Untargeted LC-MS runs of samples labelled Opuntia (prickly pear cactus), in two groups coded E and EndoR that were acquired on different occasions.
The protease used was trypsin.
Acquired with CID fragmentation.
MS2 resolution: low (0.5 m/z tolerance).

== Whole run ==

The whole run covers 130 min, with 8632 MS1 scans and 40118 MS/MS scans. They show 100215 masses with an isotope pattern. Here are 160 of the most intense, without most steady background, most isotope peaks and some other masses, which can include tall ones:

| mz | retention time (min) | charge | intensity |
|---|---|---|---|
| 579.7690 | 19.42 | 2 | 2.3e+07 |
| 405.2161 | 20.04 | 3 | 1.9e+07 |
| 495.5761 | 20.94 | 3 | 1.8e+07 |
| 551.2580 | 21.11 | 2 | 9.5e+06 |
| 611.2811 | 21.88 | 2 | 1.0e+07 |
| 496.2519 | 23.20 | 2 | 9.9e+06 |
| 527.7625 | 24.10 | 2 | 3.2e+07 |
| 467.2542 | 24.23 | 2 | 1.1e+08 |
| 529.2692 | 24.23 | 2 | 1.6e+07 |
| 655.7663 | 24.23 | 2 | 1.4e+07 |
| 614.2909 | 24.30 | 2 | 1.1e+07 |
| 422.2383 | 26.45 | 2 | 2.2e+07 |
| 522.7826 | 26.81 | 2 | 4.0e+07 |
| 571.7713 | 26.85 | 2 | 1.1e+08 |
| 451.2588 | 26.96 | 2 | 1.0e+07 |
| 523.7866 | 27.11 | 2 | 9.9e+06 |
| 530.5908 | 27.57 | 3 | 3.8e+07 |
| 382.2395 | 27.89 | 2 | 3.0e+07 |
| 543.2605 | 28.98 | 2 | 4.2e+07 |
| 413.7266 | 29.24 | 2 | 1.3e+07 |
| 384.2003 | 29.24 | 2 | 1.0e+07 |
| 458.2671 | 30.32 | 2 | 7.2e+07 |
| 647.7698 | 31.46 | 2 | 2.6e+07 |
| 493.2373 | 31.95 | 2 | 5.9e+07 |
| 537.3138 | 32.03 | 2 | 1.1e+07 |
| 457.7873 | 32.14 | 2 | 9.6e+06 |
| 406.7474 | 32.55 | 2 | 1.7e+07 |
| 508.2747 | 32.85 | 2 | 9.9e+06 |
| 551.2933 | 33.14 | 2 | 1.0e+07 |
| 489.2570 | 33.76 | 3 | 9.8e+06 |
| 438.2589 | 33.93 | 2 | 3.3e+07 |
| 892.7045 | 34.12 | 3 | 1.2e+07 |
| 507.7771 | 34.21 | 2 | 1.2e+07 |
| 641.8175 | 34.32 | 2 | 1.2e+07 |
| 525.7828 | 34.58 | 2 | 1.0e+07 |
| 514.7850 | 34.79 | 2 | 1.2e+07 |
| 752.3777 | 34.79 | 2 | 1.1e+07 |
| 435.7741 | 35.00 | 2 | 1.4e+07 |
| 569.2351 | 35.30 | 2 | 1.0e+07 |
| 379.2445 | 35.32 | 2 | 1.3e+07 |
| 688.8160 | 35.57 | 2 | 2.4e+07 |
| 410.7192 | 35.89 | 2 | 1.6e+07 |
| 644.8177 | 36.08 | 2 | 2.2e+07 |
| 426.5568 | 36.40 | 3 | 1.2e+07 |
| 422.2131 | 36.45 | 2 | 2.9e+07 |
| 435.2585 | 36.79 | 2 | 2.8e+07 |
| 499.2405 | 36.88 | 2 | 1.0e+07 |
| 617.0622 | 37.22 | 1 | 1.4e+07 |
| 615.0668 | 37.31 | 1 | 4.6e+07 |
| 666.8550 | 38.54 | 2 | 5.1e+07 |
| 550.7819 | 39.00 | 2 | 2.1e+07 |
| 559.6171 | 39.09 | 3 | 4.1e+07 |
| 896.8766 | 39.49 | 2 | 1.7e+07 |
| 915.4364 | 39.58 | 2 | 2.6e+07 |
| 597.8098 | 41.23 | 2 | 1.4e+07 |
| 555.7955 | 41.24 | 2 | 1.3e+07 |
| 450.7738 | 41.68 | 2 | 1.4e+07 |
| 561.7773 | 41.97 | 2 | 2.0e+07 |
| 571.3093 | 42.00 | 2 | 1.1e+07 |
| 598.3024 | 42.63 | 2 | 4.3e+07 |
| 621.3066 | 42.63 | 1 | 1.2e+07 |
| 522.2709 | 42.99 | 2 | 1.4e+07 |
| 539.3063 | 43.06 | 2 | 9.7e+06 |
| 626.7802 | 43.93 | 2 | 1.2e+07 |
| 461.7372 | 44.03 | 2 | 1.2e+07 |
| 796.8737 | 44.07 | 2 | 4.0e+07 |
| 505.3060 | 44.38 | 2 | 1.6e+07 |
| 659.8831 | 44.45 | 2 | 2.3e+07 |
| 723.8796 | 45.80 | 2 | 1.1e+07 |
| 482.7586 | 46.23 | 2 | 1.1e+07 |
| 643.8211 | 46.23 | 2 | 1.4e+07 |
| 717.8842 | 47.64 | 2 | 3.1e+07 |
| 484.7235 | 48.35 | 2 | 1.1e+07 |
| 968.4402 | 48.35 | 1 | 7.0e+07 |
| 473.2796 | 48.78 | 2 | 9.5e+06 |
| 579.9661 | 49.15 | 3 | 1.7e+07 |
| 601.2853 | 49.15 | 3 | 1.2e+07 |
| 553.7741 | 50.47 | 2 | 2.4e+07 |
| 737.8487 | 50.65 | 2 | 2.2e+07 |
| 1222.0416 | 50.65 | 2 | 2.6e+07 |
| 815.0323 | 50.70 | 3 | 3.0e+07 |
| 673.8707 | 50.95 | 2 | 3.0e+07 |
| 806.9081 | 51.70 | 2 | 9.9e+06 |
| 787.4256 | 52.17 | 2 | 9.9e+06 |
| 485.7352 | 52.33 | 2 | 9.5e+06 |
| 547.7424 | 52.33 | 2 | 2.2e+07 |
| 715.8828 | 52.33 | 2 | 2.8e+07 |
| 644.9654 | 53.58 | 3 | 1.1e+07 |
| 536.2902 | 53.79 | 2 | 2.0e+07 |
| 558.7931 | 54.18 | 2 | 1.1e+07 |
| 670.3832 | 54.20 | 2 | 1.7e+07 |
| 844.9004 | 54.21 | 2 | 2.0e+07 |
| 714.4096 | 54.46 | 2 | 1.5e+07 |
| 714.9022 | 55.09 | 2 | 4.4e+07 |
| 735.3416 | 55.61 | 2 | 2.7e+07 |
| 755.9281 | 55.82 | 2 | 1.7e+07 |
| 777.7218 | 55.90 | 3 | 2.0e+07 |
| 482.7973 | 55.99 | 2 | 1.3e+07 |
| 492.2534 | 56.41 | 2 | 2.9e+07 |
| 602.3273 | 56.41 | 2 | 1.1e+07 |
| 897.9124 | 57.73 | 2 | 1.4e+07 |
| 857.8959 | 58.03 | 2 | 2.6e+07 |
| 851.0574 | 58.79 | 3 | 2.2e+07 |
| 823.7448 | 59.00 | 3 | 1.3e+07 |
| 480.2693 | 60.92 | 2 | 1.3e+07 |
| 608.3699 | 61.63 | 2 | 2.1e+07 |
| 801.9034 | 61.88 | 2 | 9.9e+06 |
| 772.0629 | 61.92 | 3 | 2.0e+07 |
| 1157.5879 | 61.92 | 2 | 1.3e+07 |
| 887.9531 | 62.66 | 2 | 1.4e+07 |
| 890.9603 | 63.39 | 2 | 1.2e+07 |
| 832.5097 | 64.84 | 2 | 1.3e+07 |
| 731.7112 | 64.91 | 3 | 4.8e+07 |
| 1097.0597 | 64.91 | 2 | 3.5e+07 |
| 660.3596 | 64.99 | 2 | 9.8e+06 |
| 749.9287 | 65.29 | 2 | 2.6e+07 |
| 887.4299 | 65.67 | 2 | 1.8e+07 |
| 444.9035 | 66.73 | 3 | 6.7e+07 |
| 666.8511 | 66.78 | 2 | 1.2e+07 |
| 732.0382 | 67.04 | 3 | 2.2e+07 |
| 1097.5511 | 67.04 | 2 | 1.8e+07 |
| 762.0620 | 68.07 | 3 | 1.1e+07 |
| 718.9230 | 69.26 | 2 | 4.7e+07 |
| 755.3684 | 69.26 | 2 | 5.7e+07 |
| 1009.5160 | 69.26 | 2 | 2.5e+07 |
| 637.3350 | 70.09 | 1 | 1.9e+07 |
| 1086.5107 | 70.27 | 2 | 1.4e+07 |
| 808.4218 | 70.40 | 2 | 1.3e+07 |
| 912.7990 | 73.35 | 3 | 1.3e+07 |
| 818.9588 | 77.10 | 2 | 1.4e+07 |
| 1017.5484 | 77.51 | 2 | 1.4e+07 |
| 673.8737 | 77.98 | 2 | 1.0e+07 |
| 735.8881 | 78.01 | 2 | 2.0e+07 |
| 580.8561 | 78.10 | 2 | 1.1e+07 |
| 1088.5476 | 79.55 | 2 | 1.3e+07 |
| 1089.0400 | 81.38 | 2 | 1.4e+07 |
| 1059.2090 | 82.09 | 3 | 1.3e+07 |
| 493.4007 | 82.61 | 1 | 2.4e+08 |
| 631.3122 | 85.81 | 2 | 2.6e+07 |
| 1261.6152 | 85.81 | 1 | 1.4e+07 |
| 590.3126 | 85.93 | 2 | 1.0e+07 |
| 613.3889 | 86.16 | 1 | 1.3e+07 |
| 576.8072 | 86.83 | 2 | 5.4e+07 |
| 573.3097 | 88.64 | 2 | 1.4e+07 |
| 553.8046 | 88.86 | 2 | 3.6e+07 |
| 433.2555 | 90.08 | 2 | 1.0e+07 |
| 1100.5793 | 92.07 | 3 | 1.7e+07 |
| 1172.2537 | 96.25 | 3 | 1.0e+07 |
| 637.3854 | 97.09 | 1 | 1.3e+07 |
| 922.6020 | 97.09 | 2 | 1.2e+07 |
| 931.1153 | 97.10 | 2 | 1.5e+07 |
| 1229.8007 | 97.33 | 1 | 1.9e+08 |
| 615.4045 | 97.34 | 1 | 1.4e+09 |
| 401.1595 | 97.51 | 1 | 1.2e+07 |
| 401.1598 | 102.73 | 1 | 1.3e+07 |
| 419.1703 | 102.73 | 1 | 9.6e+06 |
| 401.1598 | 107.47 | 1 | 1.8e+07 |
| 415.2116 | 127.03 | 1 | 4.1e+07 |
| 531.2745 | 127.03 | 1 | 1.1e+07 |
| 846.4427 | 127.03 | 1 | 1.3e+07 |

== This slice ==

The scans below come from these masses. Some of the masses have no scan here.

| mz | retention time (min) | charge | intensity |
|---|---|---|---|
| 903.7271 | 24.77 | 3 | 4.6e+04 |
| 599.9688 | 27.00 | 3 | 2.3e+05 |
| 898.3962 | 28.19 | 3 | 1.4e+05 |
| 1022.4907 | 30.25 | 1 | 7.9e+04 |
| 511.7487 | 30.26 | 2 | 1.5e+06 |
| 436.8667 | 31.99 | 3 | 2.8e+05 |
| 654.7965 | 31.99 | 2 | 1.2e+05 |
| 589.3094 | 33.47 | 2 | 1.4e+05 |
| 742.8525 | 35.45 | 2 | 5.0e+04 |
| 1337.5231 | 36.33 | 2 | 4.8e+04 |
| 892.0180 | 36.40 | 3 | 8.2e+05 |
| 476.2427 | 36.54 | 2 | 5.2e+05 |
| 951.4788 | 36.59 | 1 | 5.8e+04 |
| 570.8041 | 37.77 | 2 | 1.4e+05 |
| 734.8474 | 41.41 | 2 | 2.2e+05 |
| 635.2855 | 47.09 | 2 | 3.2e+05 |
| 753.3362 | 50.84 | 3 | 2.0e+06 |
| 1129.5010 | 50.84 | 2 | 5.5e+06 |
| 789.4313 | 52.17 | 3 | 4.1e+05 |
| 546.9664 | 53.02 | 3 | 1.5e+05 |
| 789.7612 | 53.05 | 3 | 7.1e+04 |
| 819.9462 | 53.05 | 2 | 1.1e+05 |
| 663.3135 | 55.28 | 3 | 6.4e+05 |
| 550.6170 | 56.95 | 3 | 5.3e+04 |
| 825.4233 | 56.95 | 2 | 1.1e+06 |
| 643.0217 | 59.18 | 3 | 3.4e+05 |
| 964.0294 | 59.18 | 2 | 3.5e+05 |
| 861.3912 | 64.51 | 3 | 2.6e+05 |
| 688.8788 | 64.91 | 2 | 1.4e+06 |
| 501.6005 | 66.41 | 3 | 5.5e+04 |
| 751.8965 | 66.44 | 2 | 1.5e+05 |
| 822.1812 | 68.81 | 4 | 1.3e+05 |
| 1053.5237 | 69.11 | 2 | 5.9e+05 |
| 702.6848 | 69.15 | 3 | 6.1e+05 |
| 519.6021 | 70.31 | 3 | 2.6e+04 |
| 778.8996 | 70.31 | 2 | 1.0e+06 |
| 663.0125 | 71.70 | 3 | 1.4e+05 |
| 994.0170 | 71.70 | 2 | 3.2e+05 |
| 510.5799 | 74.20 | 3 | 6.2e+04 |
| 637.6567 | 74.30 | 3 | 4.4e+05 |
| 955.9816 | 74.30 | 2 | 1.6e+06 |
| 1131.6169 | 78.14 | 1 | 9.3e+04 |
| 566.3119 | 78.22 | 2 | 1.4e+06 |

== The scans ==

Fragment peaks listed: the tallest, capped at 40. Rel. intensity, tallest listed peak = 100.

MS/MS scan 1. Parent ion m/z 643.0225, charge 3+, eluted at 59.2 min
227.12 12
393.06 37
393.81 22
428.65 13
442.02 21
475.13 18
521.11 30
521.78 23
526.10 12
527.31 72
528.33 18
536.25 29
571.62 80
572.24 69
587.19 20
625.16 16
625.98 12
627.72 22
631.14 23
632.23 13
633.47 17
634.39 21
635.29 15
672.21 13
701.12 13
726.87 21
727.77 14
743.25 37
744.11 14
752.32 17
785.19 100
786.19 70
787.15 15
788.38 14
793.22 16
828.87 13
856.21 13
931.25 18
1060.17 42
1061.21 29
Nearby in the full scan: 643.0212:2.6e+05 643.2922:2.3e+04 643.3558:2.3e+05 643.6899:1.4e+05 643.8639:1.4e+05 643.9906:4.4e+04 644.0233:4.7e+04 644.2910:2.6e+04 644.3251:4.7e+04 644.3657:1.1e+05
Top hit: ASLAVGSDIVSAAPNVSLQK (prob. 0.90)
Ions assigned: 393.06 = y7^2, 428.65 = y8^2, 442.02 = b5, 475.13 = y4, 527.31 = b12-H2O^2, 536.25 = b12^2, 571.62 = b13^2, 701.12 = b8, 726.87 = b16^2, 743.25 = y15^2, 785.19 = y7, 793.22 = y16^2, 828.87 = y17^2, 856.21 = y8

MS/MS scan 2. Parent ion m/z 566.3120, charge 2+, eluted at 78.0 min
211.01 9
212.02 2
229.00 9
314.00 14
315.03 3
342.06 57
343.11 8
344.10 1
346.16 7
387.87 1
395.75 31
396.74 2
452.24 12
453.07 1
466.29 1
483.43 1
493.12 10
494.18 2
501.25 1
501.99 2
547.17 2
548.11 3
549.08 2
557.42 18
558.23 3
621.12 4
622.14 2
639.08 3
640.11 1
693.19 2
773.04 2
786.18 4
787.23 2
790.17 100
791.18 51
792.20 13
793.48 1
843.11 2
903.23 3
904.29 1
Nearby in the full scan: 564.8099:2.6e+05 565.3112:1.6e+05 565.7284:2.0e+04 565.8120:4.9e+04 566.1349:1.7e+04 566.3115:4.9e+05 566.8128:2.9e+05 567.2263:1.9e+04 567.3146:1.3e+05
Top hit: (+42.01)-SVIPSLFGNR (prob. 0.99)
Ions assigned: 211.01 = b2-H2O, 229.00 = b2, 314.00 = a3, 342.06 = b3, 346.16 = y3, 395.75 = y7^2, 452.24 = y8^2, 493.12 = y4, 494.18 = y4 M+1, 557.42 = prec-H2O^2, 621.12 = b6-H2O, 622.14 = b6-H2O M+1, 639.08 = b6, 640.11 = b6 M+1, 786.18 = b7, 787.23 = b7 M+1, 790.17 = y7, 791.18 = y7 M+1, 903.23 = y8, 904.29 = y8 M+1

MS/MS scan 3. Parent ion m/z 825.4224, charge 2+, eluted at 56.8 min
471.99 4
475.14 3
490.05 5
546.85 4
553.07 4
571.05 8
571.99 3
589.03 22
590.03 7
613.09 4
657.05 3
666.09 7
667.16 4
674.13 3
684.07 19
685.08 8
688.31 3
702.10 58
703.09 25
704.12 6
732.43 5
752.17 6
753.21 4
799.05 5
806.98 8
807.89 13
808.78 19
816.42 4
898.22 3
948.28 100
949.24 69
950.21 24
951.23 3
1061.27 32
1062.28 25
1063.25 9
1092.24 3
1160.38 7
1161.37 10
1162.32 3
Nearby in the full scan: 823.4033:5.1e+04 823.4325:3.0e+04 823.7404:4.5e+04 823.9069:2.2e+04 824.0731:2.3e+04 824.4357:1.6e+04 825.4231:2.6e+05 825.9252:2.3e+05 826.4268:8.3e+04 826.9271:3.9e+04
Top hit: DASSEVLPVNYSGLAK (prob. 0.90)
Ions assigned: 471.99 = b5-H2O, 475.14 = y5, 490.05 = b5, 571.05 = b6-H2O, 571.99 = b6-H2O M+1, 589.03 = b6, 590.03 = b6 M+1, 674.13 = a7, 684.07 = b7-H2O, 685.08 = b7-H2O M+1, 702.10 = b7, 703.09 = b7 M+1, 732.43 = y14^2, 752.17 = y7, 799.05 = b8, 898.22 = b9, 948.28 = y9, 949.24 = y9 M+1, 1061.27 = y10, 1062.28 = y10 M+1, 1160.38 = y11

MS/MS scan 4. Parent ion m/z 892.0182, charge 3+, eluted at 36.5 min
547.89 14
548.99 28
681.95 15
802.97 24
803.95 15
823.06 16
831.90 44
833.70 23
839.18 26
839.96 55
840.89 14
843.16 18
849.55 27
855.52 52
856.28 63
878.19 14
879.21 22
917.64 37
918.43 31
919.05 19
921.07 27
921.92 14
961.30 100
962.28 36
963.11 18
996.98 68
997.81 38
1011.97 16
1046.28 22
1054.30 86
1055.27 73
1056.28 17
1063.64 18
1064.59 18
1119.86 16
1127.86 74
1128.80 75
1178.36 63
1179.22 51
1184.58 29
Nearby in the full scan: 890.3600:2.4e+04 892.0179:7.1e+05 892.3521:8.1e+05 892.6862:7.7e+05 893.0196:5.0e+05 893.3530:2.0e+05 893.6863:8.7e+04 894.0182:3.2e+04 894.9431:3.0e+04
Top hit: TGC(+57.02)TFDASGN(+0.98)GHC(+57.02)NTGDC(+57.02)GGVLQC(+57.02)K (prob. 0.75) or TGC(+57.02)TFDASGNGHC(+57.02)N(+0.98)TGDC(+57.02)GGVLQC(+57.02)K (prob. 0.10) or TGC(+57.02)TFDASGNGHC(+57.02)NTGDC(+57.02)GGVLQ(+0.98)C(+57.02)K (prob. 0.05)
These differ only in where the modification sits.
Ions assigned, assuming the first: 831.90 = y15^2, 917.64 = y17^2, 961.30 = y18^2, 996.98 = y19^2, 1054.30 = y20^2, 1127.86 = y21^2, 1178.36 = y22^2, 1184.58 = b23^2

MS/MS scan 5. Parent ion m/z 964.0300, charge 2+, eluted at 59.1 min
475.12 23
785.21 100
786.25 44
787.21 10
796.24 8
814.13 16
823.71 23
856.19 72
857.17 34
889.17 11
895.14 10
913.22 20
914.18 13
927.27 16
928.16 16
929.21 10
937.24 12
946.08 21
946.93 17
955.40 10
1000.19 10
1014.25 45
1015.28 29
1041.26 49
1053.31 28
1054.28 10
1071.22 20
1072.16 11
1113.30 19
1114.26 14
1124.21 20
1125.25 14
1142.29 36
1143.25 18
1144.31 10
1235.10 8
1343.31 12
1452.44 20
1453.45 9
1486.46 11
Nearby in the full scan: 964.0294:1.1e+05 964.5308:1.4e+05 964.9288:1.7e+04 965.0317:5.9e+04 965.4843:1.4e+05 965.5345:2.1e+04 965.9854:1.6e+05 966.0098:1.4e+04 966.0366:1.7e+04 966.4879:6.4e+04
Same neutral mass as scan 1, at another charge and at about the same time. The peaks in common include that scan's y4, y7 and y8.
Top hit: ASLAVGSDIVSAAPNVSLQK (prob. 0.90)
Ions assigned: 475.12 = y4, 785.21 = y7, 786.25 = y7 M+1, 796.24 = b9-H2O, 814.13 = b9, 856.19 = y8, 857.17 = y8 M+1, 895.14 = b10-H2O, 913.22 = b10, 914.18 = b10 M+1, 927.27 = y9, 1000.19 = b11, 1014.25 = y10, 1015.28 = y10 M+1, 1053.31 = b12-H2O, 1054.28 = b12-H2O M+1, 1071.22 = b12, 1072.16 = b12 M+1, 1113.30 = y11, 1114.26 = y11 M+1, 1142.29 = b13, 1143.25 = b13 M+1, 1452.44 = b16, 1453.45 = b16 M+1

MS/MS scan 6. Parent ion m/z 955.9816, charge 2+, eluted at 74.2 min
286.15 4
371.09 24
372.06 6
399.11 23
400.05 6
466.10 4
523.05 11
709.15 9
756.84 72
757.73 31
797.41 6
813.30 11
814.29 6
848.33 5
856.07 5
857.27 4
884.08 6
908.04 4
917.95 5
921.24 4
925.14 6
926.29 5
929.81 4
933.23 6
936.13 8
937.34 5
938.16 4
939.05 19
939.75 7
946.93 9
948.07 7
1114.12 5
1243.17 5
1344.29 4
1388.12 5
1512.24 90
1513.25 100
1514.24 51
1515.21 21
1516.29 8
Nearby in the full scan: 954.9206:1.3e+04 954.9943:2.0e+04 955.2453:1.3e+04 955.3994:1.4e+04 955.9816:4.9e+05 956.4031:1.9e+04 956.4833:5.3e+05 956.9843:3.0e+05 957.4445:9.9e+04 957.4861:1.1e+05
Top hit: ITAIPATEEEFWGATFK (prob. 0.99)
Ions assigned: 286.15 = b3, 371.09 = a4, 399.11 = b4, 400.05 = b4 M+1, 466.10 = y4, 523.05 = y5, 709.15 = y6, 756.84 = y13^2, 797.41 = b8, 813.30 = y14^2, 856.07 = y7, 946.93 = prec-H2O^2, 1114.12 = y9, 1243.17 = y10, 1344.29 = y11, 1512.24 = y13

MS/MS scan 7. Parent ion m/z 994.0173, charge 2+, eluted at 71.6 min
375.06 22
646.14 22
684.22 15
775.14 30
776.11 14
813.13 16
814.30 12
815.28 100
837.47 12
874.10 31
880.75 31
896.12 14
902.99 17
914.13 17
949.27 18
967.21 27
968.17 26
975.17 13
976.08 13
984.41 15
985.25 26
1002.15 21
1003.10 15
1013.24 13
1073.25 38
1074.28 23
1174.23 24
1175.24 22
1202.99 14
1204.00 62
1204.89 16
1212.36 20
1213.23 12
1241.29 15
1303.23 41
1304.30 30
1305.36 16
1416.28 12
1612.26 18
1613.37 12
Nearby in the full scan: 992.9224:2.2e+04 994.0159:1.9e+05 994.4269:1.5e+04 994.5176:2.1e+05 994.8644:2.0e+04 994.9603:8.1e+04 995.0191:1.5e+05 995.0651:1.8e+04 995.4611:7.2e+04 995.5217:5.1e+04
Top hit: SLIEQIETAQVEDGVLDK (prob. 0.99)
Ions assigned: 375.06 = y3, 646.14 = y6, 684.22 = b6, 775.14 = y7, 776.11 = y7 M+1, 813.13 = b7, 837.47 = y15^2, 874.10 = y8, 896.12 = b8-H2O, 914.13 = b8, 967.21 = b9-H2O, 1002.15 = y9, 1003.10 = y9 M+1, 1073.25 = y10, 1074.28 = y10 M+1, 1174.23 = y11, 1175.24 = y11 M+1, 1212.36 = b11, 1213.23 = b11 M+1, 1303.23 = y12, 1304.30 = y12 M+1, 1416.28 = y13

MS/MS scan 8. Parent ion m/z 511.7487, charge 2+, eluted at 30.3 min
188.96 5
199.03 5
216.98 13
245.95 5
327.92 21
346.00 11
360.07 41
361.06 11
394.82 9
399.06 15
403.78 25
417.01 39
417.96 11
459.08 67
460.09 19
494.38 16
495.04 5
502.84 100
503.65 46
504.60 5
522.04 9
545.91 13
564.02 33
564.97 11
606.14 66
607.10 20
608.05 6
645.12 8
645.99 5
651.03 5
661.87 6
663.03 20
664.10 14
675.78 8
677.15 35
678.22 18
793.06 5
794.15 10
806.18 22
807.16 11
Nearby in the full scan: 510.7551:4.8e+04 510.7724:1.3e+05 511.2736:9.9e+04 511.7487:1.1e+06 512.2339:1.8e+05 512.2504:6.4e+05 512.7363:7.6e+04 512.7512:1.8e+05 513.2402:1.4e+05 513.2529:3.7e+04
Top hit: DTEAFVNAR (prob. 0.99)
Ions assigned: 188.96 = a2, 199.03 = b2-H2O, 216.98 = b2, 245.95 = y2, 327.92 = b3-H2O, 346.00 = b3, 360.07 = y3, 361.06 = y3 M+1, 399.06 = b4-H2O, 403.78 = y7^2, 417.01 = b4, 417.96 = b4 M+1, 459.08 = y4, 460.09 = y4 M+1, 502.84 = prec-H2O^2, 564.02 = b5, 564.97 = b5 M+1, 606.14 = y5, 607.10 = y5 M+1, 645.12 = b6-H2O, 663.03 = b6, 677.15 = y6, 678.22 = y6 M+1, 806.18 = y7, 807.16 = y7 M+1

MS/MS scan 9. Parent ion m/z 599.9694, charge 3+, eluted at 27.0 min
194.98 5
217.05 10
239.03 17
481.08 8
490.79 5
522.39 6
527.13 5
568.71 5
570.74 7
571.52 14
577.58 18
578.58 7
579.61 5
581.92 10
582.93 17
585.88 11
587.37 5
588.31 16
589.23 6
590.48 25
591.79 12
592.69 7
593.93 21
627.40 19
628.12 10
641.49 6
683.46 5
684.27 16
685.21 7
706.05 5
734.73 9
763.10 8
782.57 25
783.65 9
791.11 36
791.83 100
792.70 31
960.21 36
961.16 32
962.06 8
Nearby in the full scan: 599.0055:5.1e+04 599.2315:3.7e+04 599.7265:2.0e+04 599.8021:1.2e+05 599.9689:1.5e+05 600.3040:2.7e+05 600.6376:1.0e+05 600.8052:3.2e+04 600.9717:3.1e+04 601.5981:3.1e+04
Top hit: SEGGTILC(+57.02)GGSRPEHLK (prob. 0.99)
Ions assigned: 217.05 = b2, 490.79 = y9^2, 527.13 = b6-H2O, 570.74 = y10^2, 588.31 = b12^2, 593.93 = prec-H2O^3, 627.40 = y11^2, 684.27 = y12^2, 734.73 = y13^2, 763.10 = y14^2, 782.57 = y15-H2O^2, 791.83 = y15^2

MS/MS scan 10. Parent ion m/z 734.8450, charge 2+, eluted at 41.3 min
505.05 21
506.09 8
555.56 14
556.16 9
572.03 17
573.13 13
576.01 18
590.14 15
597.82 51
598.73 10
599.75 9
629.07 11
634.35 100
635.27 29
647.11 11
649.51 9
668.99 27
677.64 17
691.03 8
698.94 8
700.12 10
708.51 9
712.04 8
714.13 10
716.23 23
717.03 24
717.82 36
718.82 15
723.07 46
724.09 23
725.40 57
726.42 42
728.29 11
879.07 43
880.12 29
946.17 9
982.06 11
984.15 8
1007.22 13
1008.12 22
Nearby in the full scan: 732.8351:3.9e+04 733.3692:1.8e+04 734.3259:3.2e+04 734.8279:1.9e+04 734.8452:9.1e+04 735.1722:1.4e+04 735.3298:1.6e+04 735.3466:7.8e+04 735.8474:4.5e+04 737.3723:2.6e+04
Top hit: GGSPYGAGVFAGDGTR (prob. 0.99)
Ions assigned: 505.05 = y5, 506.09 = y5 M+1, 572.03 = b7-H2O, 576.01 = y6, 590.14 = b7, 629.07 = b8-H2O, 634.35 = y13^2, 647.11 = b8, 677.64 = y14^2, 723.07 = y7, 724.09 = y7 M+1, 725.40 = prec-H2O^2, 879.07 = y9, 880.12 = y9 M+1, 946.17 = b11-H2O, 1007.22 = y11

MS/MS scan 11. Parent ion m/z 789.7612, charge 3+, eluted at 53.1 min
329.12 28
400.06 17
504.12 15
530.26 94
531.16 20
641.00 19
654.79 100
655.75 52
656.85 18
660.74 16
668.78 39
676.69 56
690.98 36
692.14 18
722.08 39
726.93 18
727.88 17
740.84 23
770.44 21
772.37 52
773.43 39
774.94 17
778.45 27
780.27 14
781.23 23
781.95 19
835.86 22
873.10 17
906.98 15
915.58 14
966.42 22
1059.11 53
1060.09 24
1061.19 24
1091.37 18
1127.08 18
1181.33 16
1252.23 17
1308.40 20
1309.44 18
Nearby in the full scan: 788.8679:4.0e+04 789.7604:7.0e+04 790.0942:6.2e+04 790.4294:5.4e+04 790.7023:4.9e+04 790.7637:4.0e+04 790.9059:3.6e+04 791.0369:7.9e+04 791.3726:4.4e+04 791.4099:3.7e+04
Top hit: KIPIGPPPPPSGGLPGTLN(+0.98)SDQAR (prob. 0.30) or KIPIGPPPPPSGGLPGTLNSDQ(+0.98)AR (prob. 0.10)
These differ only in where the modification sits.
Ions assigned, assuming the first: 530.26 = y10^2, 654.79 = b14^2, 690.98 = y6, 692.14 = y6 M+1, 966.42 = a10, 1059.11 = y10, 1060.09 = y10 M+1, 1061.19 = b22^2, 1308.40 = b14, 1309.44 = b14 M+1

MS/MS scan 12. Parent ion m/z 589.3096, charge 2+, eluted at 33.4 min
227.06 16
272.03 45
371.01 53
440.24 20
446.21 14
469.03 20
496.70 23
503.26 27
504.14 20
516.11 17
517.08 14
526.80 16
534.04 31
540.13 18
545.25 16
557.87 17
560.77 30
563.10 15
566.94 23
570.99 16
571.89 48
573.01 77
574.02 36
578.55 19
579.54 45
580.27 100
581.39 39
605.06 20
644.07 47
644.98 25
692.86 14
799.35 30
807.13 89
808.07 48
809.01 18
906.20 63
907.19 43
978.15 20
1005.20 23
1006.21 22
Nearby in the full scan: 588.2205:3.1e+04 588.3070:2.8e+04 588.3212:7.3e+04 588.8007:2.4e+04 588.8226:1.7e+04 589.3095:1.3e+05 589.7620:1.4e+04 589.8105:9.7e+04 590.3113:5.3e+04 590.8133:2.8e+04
Top hit: TAVVYAPVDDK (prob. 0.99)
Ions assigned: 272.03 = b3, 371.01 = b4, 503.26 = y9^2, 516.11 = b5-H2O, 534.04 = b5, 573.01 = y5, 574.02 = y5 M+1, 580.27 = prec-H2O^2, 605.06 = b6, 644.07 = y6, 644.98 = y6 M+1, 807.13 = y7, 808.07 = y7 M+1, 906.20 = y8, 907.19 = y8 M+1, 1005.20 = y9

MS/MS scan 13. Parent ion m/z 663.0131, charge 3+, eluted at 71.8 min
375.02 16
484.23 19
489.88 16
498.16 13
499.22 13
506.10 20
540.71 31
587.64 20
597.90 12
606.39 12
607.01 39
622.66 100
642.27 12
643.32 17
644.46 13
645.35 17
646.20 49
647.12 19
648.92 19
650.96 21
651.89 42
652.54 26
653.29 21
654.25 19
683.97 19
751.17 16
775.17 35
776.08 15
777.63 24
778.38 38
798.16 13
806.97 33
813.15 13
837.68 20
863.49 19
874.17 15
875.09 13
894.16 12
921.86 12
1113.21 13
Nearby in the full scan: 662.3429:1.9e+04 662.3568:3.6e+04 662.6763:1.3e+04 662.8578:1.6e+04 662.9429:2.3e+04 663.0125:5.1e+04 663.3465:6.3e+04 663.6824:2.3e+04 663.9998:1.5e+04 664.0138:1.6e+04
Same neutral mass as scan 7, in a different charge state and at about the same time. Shared peaks include scan 7's b7, y3, y6, y7, y8 and y15^2.
Top hit: SLIEQIETAQVEDGVLDK (prob. 0.90)
Ions assigned: 375.02 = y3, 484.23 = b9-H2O^2, 587.64 = y11^2, 597.90 = b11-H2O^2, 607.01 = b11^2, 643.32 = y12-H2O^2, 646.20 = y6, 647.12 = y6 M+1, 651.89 = y12^2, 775.17 = y7, 776.08 = y7 M+1, 806.97 = b15^2, 813.15 = b7, 837.68 = y15^2, 863.49 = b16^2, 874.17 = y8, 894.16 = y16^2

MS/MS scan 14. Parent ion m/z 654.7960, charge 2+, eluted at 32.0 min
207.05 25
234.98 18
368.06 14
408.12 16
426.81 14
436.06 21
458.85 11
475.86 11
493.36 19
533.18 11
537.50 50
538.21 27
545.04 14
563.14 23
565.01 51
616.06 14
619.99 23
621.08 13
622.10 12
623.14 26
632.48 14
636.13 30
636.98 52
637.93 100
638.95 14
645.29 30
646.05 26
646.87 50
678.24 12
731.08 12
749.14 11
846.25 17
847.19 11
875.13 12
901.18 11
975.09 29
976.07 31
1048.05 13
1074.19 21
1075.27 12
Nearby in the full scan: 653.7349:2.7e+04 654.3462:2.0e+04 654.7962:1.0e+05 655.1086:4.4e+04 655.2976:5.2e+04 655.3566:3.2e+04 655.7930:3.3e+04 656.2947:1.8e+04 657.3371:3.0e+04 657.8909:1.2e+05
Top hit: SFVEDDAHFNK (prob. 0.99)
Ions assigned: 207.05 = a2, 234.98 = b2, 408.12 = y3, 537.50 = y9^2, 545.04 = y4, 616.06 = y5, 645.29 = prec-H2O^2, 731.08 = y6, 846.25 = y7, 847.19 = y7 M+1, 901.18 = b8, 975.09 = y8, 1074.19 = y9, 1075.27 = y9 M+1

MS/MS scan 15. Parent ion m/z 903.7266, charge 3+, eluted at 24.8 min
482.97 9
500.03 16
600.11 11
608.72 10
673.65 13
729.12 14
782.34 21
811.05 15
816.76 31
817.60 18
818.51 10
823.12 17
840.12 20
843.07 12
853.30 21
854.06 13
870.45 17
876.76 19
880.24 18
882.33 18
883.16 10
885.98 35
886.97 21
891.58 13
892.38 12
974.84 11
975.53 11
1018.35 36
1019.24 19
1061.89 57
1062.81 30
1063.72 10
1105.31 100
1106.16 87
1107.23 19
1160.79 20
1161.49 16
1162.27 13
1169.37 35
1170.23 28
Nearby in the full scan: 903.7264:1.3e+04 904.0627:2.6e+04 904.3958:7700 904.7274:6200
Top hit: GGEQQSSSQDAAM(+15.99)AESSGAANPEAEKR (prob. 0.90)
Ions assigned: 500.03 = b5, 853.30 = y17^2, 974.84 = y19^2, 1018.35 = y20^2, 1061.89 = y21^2, 1105.31 = y22^2, 1169.37 = y23^2

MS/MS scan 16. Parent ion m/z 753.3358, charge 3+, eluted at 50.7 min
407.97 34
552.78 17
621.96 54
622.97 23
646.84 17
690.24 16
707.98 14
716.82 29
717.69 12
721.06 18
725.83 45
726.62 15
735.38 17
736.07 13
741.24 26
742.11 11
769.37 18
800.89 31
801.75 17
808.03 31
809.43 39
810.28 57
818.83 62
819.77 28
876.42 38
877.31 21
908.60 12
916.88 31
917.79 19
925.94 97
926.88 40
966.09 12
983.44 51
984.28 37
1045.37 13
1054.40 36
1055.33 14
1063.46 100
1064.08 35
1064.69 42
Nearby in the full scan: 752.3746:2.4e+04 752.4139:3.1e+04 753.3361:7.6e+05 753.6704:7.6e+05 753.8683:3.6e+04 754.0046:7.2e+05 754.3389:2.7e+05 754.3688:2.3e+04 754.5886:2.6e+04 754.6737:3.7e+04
Top hit: WLATDKEPYSTSASVDVDC(+57.02)N (prob. 0.99)
Ions assigned: 407.97 = y3, 552.78 = b9^2, 621.96 = y5, 622.97 = y5 M+1, 646.84 = b11^2, 690.24 = b12^2, 716.82 = b13-H2O^2, 721.06 = y6, 725.83 = b13^2, 769.37 = b14^2, 808.03 = y7, 818.83 = b15^2, 876.42 = b16^2, 925.94 = b17^2, 966.09 = y9, 983.44 = b18^2, 1063.46 = b19^2

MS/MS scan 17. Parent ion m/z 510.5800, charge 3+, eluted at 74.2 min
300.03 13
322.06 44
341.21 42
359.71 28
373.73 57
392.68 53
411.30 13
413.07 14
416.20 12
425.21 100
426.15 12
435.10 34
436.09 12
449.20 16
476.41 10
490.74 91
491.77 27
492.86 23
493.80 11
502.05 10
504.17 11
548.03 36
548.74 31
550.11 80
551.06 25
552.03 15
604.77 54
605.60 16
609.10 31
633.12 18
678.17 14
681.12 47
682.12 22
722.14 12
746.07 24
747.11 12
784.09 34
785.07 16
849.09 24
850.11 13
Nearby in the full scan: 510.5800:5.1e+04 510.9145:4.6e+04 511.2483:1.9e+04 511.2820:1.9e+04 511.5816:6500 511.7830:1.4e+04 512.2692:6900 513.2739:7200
Top hit: ARFEELCMDLFR (prob. 0.99)
Ions assigned: 322.06 = y2, 341.21 = y5^2, 373.73 = b6^2, 392.68 = y6^2, 416.20 = b7-H2O^2, 425.21 = b7^2, 435.10 = y3, 436.09 = y3 M+1, 449.20 = y7^2, 490.74 = b8^2, 504.17 = b4, 548.03 = b9^2, 550.11 = y4, 551.06 = y4 M+1, 604.77 = b10^2, 633.12 = b5, 678.17 = b11^2, 681.12 = y5, 682.12 = y5 M+1, 746.07 = b6, 747.11 = b6 M+1, 784.09 = y6, 785.07 = y6 M+1, 849.09 = b7, 850.11 = b7 M+1

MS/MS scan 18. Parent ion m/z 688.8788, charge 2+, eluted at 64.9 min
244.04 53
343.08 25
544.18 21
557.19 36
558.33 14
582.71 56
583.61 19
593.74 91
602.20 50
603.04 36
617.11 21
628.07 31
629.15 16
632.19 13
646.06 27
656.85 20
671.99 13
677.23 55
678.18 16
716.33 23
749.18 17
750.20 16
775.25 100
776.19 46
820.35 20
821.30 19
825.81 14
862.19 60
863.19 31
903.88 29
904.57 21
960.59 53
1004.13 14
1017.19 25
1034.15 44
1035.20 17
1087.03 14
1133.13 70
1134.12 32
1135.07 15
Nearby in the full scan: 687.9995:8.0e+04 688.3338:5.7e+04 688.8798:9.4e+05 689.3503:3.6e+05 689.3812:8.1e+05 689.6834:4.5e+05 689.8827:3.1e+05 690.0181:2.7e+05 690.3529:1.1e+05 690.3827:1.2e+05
Top hit: IVM(+15.99)ELFADVVPK (prob. 0.98)
Ions assigned: 244.04 = y2, 343.08 = y3, 557.19 = y5, 558.33 = y5 M+1, 582.71 = y10^2, 602.20 = b5, 628.07 = y6, 629.15 = y6 M+1, 632.19 = y11^2, 749.18 = b6, 775.25 = y7, 776.19 = y7 M+1, 820.35 = b7, 1017.19 = y9, 1034.15 = b9, 1035.20 = b9 M+1

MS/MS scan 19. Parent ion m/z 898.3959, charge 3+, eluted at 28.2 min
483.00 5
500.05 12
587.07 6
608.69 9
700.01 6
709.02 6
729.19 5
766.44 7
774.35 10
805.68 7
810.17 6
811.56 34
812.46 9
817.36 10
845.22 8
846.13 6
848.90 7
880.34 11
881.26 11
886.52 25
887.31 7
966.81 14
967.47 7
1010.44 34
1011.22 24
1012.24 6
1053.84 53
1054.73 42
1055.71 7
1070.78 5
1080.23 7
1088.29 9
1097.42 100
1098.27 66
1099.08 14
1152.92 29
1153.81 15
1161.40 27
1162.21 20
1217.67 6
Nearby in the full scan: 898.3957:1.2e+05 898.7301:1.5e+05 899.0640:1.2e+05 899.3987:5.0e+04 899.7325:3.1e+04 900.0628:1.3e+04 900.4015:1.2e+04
Relative to scan 15, this peptide measures about 15.99 Da lighter. The peaks in common include that scan's b5. Moved by the same mass, divided by the ion's charge: that scan's y19^2 to 966.81, y20^2 to 1010.44, y21^2 to 1053.84, y22^2 to 1097.42, y23^2 to 1161.40.
Top hit: GGEQQSSSQDAAMAESSGAANPEAEKR (prob. 0.90)
Ions assigned: 500.05 = b5, 587.07 = b6, 608.69 = y12^2, 700.01 = y14-H2O^2, 709.02 = y14^2, 729.19 = y6, 810.17 = y16^2, 817.36 = b17-H2O^2 or y24^3, 966.81 = y19^2, 1010.44 = y20^2, 1053.84 = y21^2, 1097.42 = y22^2, 1161.40 = y23^2

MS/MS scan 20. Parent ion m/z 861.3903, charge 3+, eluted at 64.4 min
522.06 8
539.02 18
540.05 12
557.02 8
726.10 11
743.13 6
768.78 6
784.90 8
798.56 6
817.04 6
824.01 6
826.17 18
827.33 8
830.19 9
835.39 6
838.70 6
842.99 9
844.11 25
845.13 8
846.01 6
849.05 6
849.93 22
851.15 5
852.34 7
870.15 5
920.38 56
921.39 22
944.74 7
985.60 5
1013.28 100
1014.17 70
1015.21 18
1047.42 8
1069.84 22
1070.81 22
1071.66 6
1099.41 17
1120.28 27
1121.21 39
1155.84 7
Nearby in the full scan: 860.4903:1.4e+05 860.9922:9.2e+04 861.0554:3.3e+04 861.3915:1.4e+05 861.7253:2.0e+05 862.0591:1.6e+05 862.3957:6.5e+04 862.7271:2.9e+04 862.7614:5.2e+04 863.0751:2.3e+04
Top hit: DNLTLWTSDMQDDGADEIKEASK (prob. 0.90)
Ions assigned: 539.02 = b5-H2O, 557.02 = b5, 726.10 = b6-NH3, 743.13 = b6, 826.17 = y15^2 or b7-H2O, 844.11 = b7, 845.13 = b7 M+1, 920.38 = y17^2, 1013.28 = y18^2, 1047.42 = y10, 1069.84 = y19^2, 1120.28 = y20^2

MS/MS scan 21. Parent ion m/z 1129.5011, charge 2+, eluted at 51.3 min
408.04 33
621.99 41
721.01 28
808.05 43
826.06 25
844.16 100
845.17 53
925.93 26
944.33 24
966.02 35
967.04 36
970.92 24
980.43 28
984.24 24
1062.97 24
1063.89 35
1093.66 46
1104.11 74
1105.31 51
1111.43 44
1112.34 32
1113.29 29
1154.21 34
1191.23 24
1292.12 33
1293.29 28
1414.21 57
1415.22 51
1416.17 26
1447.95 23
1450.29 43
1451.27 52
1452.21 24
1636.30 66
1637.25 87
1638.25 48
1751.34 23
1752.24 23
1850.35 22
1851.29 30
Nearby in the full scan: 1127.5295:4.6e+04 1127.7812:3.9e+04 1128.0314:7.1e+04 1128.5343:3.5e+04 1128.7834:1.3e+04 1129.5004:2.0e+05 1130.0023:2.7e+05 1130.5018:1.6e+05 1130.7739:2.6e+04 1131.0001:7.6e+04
Same neutral mass as scan 16, at another charge. Recurring here: that scan's b17^2, y3, y5, y6, y7 and y9.
Top hit: WLATDKEPYSTSASVDVDC(+57.02)N (prob. 0.99)
Ions assigned: 408.04 = y3, 621.99 = y5, 721.01 = y6, 808.05 = y7, 826.06 = b7-H2O, 844.16 = b7, 845.17 = b7 M+1, 925.93 = b17^2, 944.33 = y17^2, 966.02 = y9, 970.92 = y18-H2O^2, 1104.11 = b9, 1154.21 = y11, 1191.23 = b10, 1414.21 = y13, 1415.22 = y13 M+1, 1450.29 = b13, 1636.30 = b15, 1751.34 = b16, 1752.24 = b16 M+1

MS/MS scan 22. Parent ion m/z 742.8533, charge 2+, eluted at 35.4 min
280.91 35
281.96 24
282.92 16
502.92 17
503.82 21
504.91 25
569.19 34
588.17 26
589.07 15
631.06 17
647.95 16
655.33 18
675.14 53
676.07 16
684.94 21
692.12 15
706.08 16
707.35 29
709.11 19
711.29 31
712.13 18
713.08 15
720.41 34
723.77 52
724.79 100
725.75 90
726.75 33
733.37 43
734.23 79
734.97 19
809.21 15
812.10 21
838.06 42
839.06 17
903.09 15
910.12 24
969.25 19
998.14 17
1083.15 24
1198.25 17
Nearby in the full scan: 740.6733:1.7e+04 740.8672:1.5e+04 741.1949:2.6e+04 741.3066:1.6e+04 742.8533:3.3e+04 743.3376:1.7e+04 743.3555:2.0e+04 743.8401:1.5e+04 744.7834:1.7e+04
Top hit: TGQSNSTASTDLFR (prob. 0.50)
Ions assigned: 720.41 = y6-H2O, 734.23 = prec-H2O^2, 809.21 = y7

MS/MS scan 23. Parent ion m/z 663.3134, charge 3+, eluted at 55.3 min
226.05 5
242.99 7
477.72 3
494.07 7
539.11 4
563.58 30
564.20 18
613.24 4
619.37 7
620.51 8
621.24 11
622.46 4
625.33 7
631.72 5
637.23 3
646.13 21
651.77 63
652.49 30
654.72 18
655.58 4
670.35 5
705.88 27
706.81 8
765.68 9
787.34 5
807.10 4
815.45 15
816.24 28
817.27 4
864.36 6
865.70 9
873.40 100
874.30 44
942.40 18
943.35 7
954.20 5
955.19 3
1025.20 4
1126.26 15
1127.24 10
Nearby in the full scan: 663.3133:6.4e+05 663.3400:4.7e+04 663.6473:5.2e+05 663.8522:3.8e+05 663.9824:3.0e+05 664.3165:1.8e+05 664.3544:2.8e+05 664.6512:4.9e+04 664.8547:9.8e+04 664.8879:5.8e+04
Top hit: NQDGYAVEADSLWLHNR (prob. 0.90)
Ions assigned: 226.05 = b2-NH3, 242.99 = b2, 539.11 = y4, 620.51 = y10^2, 670.35 = y11^2, 705.88 = y12^2, 787.34 = y13^2, 807.10 = y14-H2O^2, 816.24 = y14^2, 873.40 = y15^2

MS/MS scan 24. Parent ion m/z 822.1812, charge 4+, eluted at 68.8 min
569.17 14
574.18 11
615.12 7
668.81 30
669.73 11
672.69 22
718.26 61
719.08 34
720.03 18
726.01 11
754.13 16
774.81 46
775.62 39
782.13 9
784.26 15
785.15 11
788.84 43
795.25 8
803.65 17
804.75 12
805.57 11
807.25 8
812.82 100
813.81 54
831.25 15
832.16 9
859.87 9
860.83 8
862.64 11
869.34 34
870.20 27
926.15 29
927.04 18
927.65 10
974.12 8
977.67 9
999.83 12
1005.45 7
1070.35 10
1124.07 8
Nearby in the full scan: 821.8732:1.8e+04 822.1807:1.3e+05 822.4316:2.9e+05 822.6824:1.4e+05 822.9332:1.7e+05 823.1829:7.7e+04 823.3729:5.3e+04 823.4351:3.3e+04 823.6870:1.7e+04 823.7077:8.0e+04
Top hit: VLQAVNPIKDEEVILGQYEGYKDDPTVPR (prob. 0.90)
Ions assigned: 569.17 = y5, 668.81 = b12^2, 718.26 = b13^2, 774.81 = b14^2, 812.82 = y14^2, 859.87 = b16^2, 869.34 = y15^2, 926.15 = y16^2 or y24^3, 927.65 = y8, 1005.45 = b18^2, 1070.35 = b19^2

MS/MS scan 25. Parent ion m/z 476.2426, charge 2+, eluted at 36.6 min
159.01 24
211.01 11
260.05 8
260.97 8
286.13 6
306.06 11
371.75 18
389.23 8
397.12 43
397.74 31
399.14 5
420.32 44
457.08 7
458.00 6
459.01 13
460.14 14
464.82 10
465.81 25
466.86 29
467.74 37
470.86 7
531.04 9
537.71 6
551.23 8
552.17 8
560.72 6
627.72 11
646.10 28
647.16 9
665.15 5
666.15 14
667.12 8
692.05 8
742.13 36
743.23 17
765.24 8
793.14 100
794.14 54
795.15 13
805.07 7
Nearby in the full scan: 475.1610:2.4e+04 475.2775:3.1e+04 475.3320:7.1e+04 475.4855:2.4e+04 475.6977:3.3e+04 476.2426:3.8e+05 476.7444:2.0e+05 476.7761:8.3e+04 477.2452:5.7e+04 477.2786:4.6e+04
Top hit: SAFDAAELK (prob. 0.99)
Ions assigned: 159.01 = b2, 260.05 = y2, 306.06 = b3, 389.23 = y3, 397.12 = y7^2, 460.14 = y4, 531.04 = y5, 646.10 = y6, 647.16 = y6 M+1, 692.05 = b7, 793.14 = y7, 794.14 = y7 M+1, 805.07 = b8

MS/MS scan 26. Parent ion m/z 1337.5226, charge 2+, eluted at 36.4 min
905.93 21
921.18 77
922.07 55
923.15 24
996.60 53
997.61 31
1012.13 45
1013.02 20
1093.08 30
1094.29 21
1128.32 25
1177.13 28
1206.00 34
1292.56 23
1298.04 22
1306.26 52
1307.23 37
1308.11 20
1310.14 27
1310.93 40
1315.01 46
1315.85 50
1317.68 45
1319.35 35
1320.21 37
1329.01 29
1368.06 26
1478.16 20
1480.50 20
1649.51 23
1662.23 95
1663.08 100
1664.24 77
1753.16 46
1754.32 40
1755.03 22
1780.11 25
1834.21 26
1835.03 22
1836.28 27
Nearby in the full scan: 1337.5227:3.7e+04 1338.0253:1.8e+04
Top hit: TGC(+57.02)TFDASGN(+0.98)GHC(+57.02)NTGDC(+57.02)GGVLQC(+57.02)K (prob. 0.75)
Ions assigned: 921.18 = y8, 922.07 = y8 M+1, 996.60 = y19^2, 1012.13 = b10, 1013.02 = b10 M+1, 1093.08 = y10, 1177.13 = y11-NH3, 1206.00 = b12, 1329.01 = prec-NH3^2, 1662.23 = y15, 1663.08 = y15 M+1, 1753.16 = b17, 1754.32 = b17 M+1

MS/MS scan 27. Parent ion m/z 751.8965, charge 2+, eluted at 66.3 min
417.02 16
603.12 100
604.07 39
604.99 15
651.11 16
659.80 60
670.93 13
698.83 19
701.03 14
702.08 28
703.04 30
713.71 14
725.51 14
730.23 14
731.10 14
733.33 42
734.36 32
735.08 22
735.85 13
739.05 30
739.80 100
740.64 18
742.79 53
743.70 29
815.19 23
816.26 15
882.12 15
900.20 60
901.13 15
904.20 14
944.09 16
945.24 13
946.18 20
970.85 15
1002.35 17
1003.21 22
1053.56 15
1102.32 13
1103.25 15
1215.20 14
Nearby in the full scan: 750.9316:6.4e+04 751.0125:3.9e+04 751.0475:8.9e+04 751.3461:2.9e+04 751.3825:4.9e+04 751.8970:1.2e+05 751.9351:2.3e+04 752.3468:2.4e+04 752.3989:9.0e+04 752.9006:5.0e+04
Top hit: ALSEGTELVWELR (prob. 0.99)
Ions assigned: 417.02 = y3, 603.12 = y4, 604.07 = y4 M+1, 659.80 = y11^2, 702.08 = y5, 742.79 = prec-H2O^2, 815.19 = y6, 816.26 = y6 M+1, 882.12 = b9-H2O, 900.20 = b9, 901.13 = b9 M+1, 1102.32 = y9

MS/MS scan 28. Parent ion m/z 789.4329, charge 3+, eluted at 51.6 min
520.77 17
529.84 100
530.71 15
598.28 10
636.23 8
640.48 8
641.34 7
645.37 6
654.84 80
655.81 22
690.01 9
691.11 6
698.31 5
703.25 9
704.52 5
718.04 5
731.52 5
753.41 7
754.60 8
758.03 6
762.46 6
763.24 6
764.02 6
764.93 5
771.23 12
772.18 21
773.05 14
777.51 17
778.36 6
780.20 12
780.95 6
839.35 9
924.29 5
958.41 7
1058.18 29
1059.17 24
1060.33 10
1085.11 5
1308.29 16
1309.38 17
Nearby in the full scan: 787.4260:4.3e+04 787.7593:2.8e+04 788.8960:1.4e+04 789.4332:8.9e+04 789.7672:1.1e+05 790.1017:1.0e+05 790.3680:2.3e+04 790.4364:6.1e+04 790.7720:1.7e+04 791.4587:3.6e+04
Top hit: KIPIGPPPPPSGGLPGTLNSDQAR (prob. 0.90)
Ions assigned: 529.84 = y10^2, 598.28 = b13^2, 654.84 = b14^2, 690.01 = y6, 703.25 = b7 or b15^2, 772.18 = a8, 839.35 = b18^2, 1058.18 = y10, 1059.17 = y10 M+1, 1308.29 = b14, 1309.38 = b14 M+1

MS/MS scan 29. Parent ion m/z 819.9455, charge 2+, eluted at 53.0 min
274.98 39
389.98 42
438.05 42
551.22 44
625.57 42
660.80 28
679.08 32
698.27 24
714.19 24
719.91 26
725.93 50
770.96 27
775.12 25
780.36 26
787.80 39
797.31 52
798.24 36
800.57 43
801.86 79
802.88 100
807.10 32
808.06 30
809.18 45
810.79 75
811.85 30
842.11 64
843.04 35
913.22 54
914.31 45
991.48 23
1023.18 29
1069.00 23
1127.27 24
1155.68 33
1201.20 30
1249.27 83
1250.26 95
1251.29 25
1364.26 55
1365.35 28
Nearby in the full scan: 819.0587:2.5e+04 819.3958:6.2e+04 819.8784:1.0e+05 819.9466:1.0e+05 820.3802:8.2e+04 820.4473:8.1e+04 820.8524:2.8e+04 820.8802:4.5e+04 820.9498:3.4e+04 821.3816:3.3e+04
Top hit: AAVAQATLAYQLYQK (prob. 0.99)
Ions assigned: 274.98 = y2, 438.05 = y3, 551.22 = y4, 679.08 = y5, 698.27 = a8, 775.12 = y14-H2O^2, 780.36 = b9-NH3, 797.31 = b9, 810.79 = prec-H2O^2, 842.11 = y6, 843.04 = y6 M+1, 913.22 = y7, 1127.27 = y9, 1201.20 = b12

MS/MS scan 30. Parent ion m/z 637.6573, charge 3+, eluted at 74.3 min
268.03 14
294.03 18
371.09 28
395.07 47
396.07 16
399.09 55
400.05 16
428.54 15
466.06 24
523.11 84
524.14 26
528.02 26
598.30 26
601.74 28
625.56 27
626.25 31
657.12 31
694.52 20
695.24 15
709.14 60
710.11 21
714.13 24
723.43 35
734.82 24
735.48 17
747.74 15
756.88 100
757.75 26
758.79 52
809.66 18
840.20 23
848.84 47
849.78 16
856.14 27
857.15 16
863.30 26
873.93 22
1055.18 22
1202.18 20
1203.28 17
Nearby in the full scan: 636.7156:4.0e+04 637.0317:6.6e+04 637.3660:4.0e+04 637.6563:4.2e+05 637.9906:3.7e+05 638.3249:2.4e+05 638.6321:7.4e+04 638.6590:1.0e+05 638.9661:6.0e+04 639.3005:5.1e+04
The same neutral mass as scan 6, at another charge and at about the same time. Recurring here: that scan's y4, y5, y6, y7 and y13^2.
Top hit: ITAIPATEEEFWGATFK (prob. 0.99)
Ions assigned: 268.03 = b3-H2O, 294.03 = y2, 371.09 = a4, 395.07 = y3, 396.07 = y3 M+1, 399.09 = b4 or b8^2, 428.54 = y7^2, 466.06 = y4, 523.11 = y5, 524.14 = y5 M+1, 528.02 = b10^2, 601.74 = b11^2, 694.52 = b12^2, 709.14 = y6, 710.11 = y6 M+1, 714.13 = b13-H2O^2, 723.43 = b13^2, 747.74 = y13-H2O^2, 756.88 = y13^2, 758.79 = b14^2, 809.66 = b15^2, 840.20 = y15-NH3^2 or y15-H2O^2, 848.84 = y15^2, 856.14 = y7, 857.15 = y7 M+1, 873.93 = b16-H2O^2

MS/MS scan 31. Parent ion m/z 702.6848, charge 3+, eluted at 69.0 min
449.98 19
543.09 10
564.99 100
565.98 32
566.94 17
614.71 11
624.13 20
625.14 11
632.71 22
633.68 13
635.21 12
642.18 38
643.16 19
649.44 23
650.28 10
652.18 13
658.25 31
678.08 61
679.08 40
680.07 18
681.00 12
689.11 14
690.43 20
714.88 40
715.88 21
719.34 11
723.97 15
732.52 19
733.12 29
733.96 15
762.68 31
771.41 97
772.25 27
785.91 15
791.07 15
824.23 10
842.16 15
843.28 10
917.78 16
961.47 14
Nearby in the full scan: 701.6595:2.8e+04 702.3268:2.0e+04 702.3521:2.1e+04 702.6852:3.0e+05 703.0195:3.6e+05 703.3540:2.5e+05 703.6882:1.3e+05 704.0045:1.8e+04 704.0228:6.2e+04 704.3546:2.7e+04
Top hit: IATGSLVSLSEQELIDC(+57.02)DR (prob. 0.99)
Ions assigned: 449.98 = y3, 543.09 = b6, 564.99 = y4, 565.98 = y4 M+1, 632.71 = y10^2, 642.18 = b7, 643.16 = b7 M+1, 658.25 = b13^2, 678.08 = y5, 689.11 = y11^2, 714.88 = b14^2, 733.12 = y12^2, 771.41 = b15^2, 791.07 = y6, 961.47 = y17^2

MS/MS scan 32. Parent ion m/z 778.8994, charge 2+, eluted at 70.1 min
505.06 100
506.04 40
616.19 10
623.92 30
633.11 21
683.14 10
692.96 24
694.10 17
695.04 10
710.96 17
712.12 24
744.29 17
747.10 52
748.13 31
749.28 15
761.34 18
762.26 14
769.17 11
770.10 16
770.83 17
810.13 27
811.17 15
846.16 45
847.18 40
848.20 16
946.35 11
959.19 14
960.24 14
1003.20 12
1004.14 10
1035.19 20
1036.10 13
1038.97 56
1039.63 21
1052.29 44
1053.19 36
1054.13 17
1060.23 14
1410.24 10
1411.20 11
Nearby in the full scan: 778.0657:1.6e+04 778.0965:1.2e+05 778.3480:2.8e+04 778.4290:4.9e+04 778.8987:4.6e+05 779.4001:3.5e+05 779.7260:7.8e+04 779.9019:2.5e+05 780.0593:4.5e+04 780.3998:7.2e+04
Top hit: YFWTLVNQPNFK (prob. 0.95)
Ions assigned: 505.06 = y4, 506.04 = y4 M+1, 633.11 = y5, 683.14 = a5, 710.96 = b5, 747.10 = y6, 748.13 = y6 M+1, 810.13 = b6, 811.17 = b6 M+1, 846.16 = y7, 959.19 = y8, 1035.19 = b8-NH3, 1036.10 = b8-NH3 M+1, 1052.29 = b8, 1053.19 = b8 M+1, 1060.23 = y9

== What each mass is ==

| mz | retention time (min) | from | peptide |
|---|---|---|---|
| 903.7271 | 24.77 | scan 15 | GGEQQSSSQDAAM(+15.99)AESSGAANPEAEKR |
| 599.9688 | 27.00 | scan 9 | SEGGTILC(+57.02)GGSRPEHLK |
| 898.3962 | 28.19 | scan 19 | GGEQQSSSQDAAMAESSGAANPEAEKR |
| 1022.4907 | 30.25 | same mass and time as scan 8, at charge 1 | DTEAFVNAR |
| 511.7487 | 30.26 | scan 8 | DTEAFVNAR |
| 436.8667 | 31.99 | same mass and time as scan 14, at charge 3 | SFVEDDAHFNK |
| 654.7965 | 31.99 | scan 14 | SFVEDDAHFNK |
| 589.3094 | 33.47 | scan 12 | TAVVYAPVDDK |
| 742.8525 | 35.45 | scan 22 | TGQSNSTASTDLFR (uncertain) |
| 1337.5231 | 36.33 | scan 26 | TGC(+57.02)TFDASGN(+0.98)GHC(+57.02)NTGDC(+57.02)GGVLQC(+57.02)K (uncertain) |
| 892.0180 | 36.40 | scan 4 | TGC(+57.02)TFDASGN(+0.98)GHC(+57.02)NTGDC(+57.02)GGVLQC(+57.02)K (site uncertain) |
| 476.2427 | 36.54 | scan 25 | SAFDAAELK |
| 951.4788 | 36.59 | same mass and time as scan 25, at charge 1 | SAFDAAELK |
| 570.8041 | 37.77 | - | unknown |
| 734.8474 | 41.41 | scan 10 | GGSPYGAGVFAGDGTR |
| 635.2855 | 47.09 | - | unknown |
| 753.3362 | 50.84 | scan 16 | WLATDKEPYSTSASVDVDC(+57.02)N |
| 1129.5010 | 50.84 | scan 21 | WLATDKEPYSTSASVDVDC(+57.02)N |
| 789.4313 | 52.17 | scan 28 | KIPIGPPPPPSGGLPGTLNSDQAR |
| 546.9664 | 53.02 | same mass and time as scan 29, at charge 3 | AAVAQATLAYQLYQK |
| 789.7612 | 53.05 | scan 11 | KIPIGPPPPPSGGLPGTLN(+0.98)SDQAR (only a guess) |
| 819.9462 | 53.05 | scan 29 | AAVAQATLAYQLYQK |
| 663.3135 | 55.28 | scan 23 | NQDGYAVEADSLWLHNR |
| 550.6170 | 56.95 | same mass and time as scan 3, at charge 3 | DASSEVLPVNYSGLAK |
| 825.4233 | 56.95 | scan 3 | DASSEVLPVNYSGLAK |
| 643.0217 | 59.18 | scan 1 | ASLAVGSDIVSAAPNVSLQK |
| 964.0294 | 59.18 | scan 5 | ASLAVGSDIVSAAPNVSLQK |
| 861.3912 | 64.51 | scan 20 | DNLTLWTSDMQDDGADEIKEASK |
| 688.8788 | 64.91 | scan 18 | IVM(+15.99)ELFADVVPK |
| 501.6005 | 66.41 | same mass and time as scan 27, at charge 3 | ALSEGTELVWELR |
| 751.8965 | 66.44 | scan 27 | ALSEGTELVWELR |
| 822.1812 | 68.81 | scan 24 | VLQAVNPIKDEEVILGQYEGYKDDPTVPR |
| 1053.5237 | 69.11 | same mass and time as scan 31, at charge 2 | IATGSLVSLSEQELIDC(+57.02)DR |
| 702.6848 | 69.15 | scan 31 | IATGSLVSLSEQELIDC(+57.02)DR |
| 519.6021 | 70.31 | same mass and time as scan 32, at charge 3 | YFWTLVNQPNFK |
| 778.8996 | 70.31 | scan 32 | YFWTLVNQPNFK |
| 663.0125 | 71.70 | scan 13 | SLIEQIETAQVEDGVLDK |
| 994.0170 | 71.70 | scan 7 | SLIEQIETAQVEDGVLDK |
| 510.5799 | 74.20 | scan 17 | ARFEELCMDLFR |
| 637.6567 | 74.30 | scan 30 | ITAIPATEEEFWGATFK |
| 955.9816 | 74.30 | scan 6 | ITAIPATEEEFWGATFK |
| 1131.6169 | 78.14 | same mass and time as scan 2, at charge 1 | (+42.01)-SVIPSLFGNR |
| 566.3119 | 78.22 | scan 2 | (+42.01)-SVIPSLFGNR |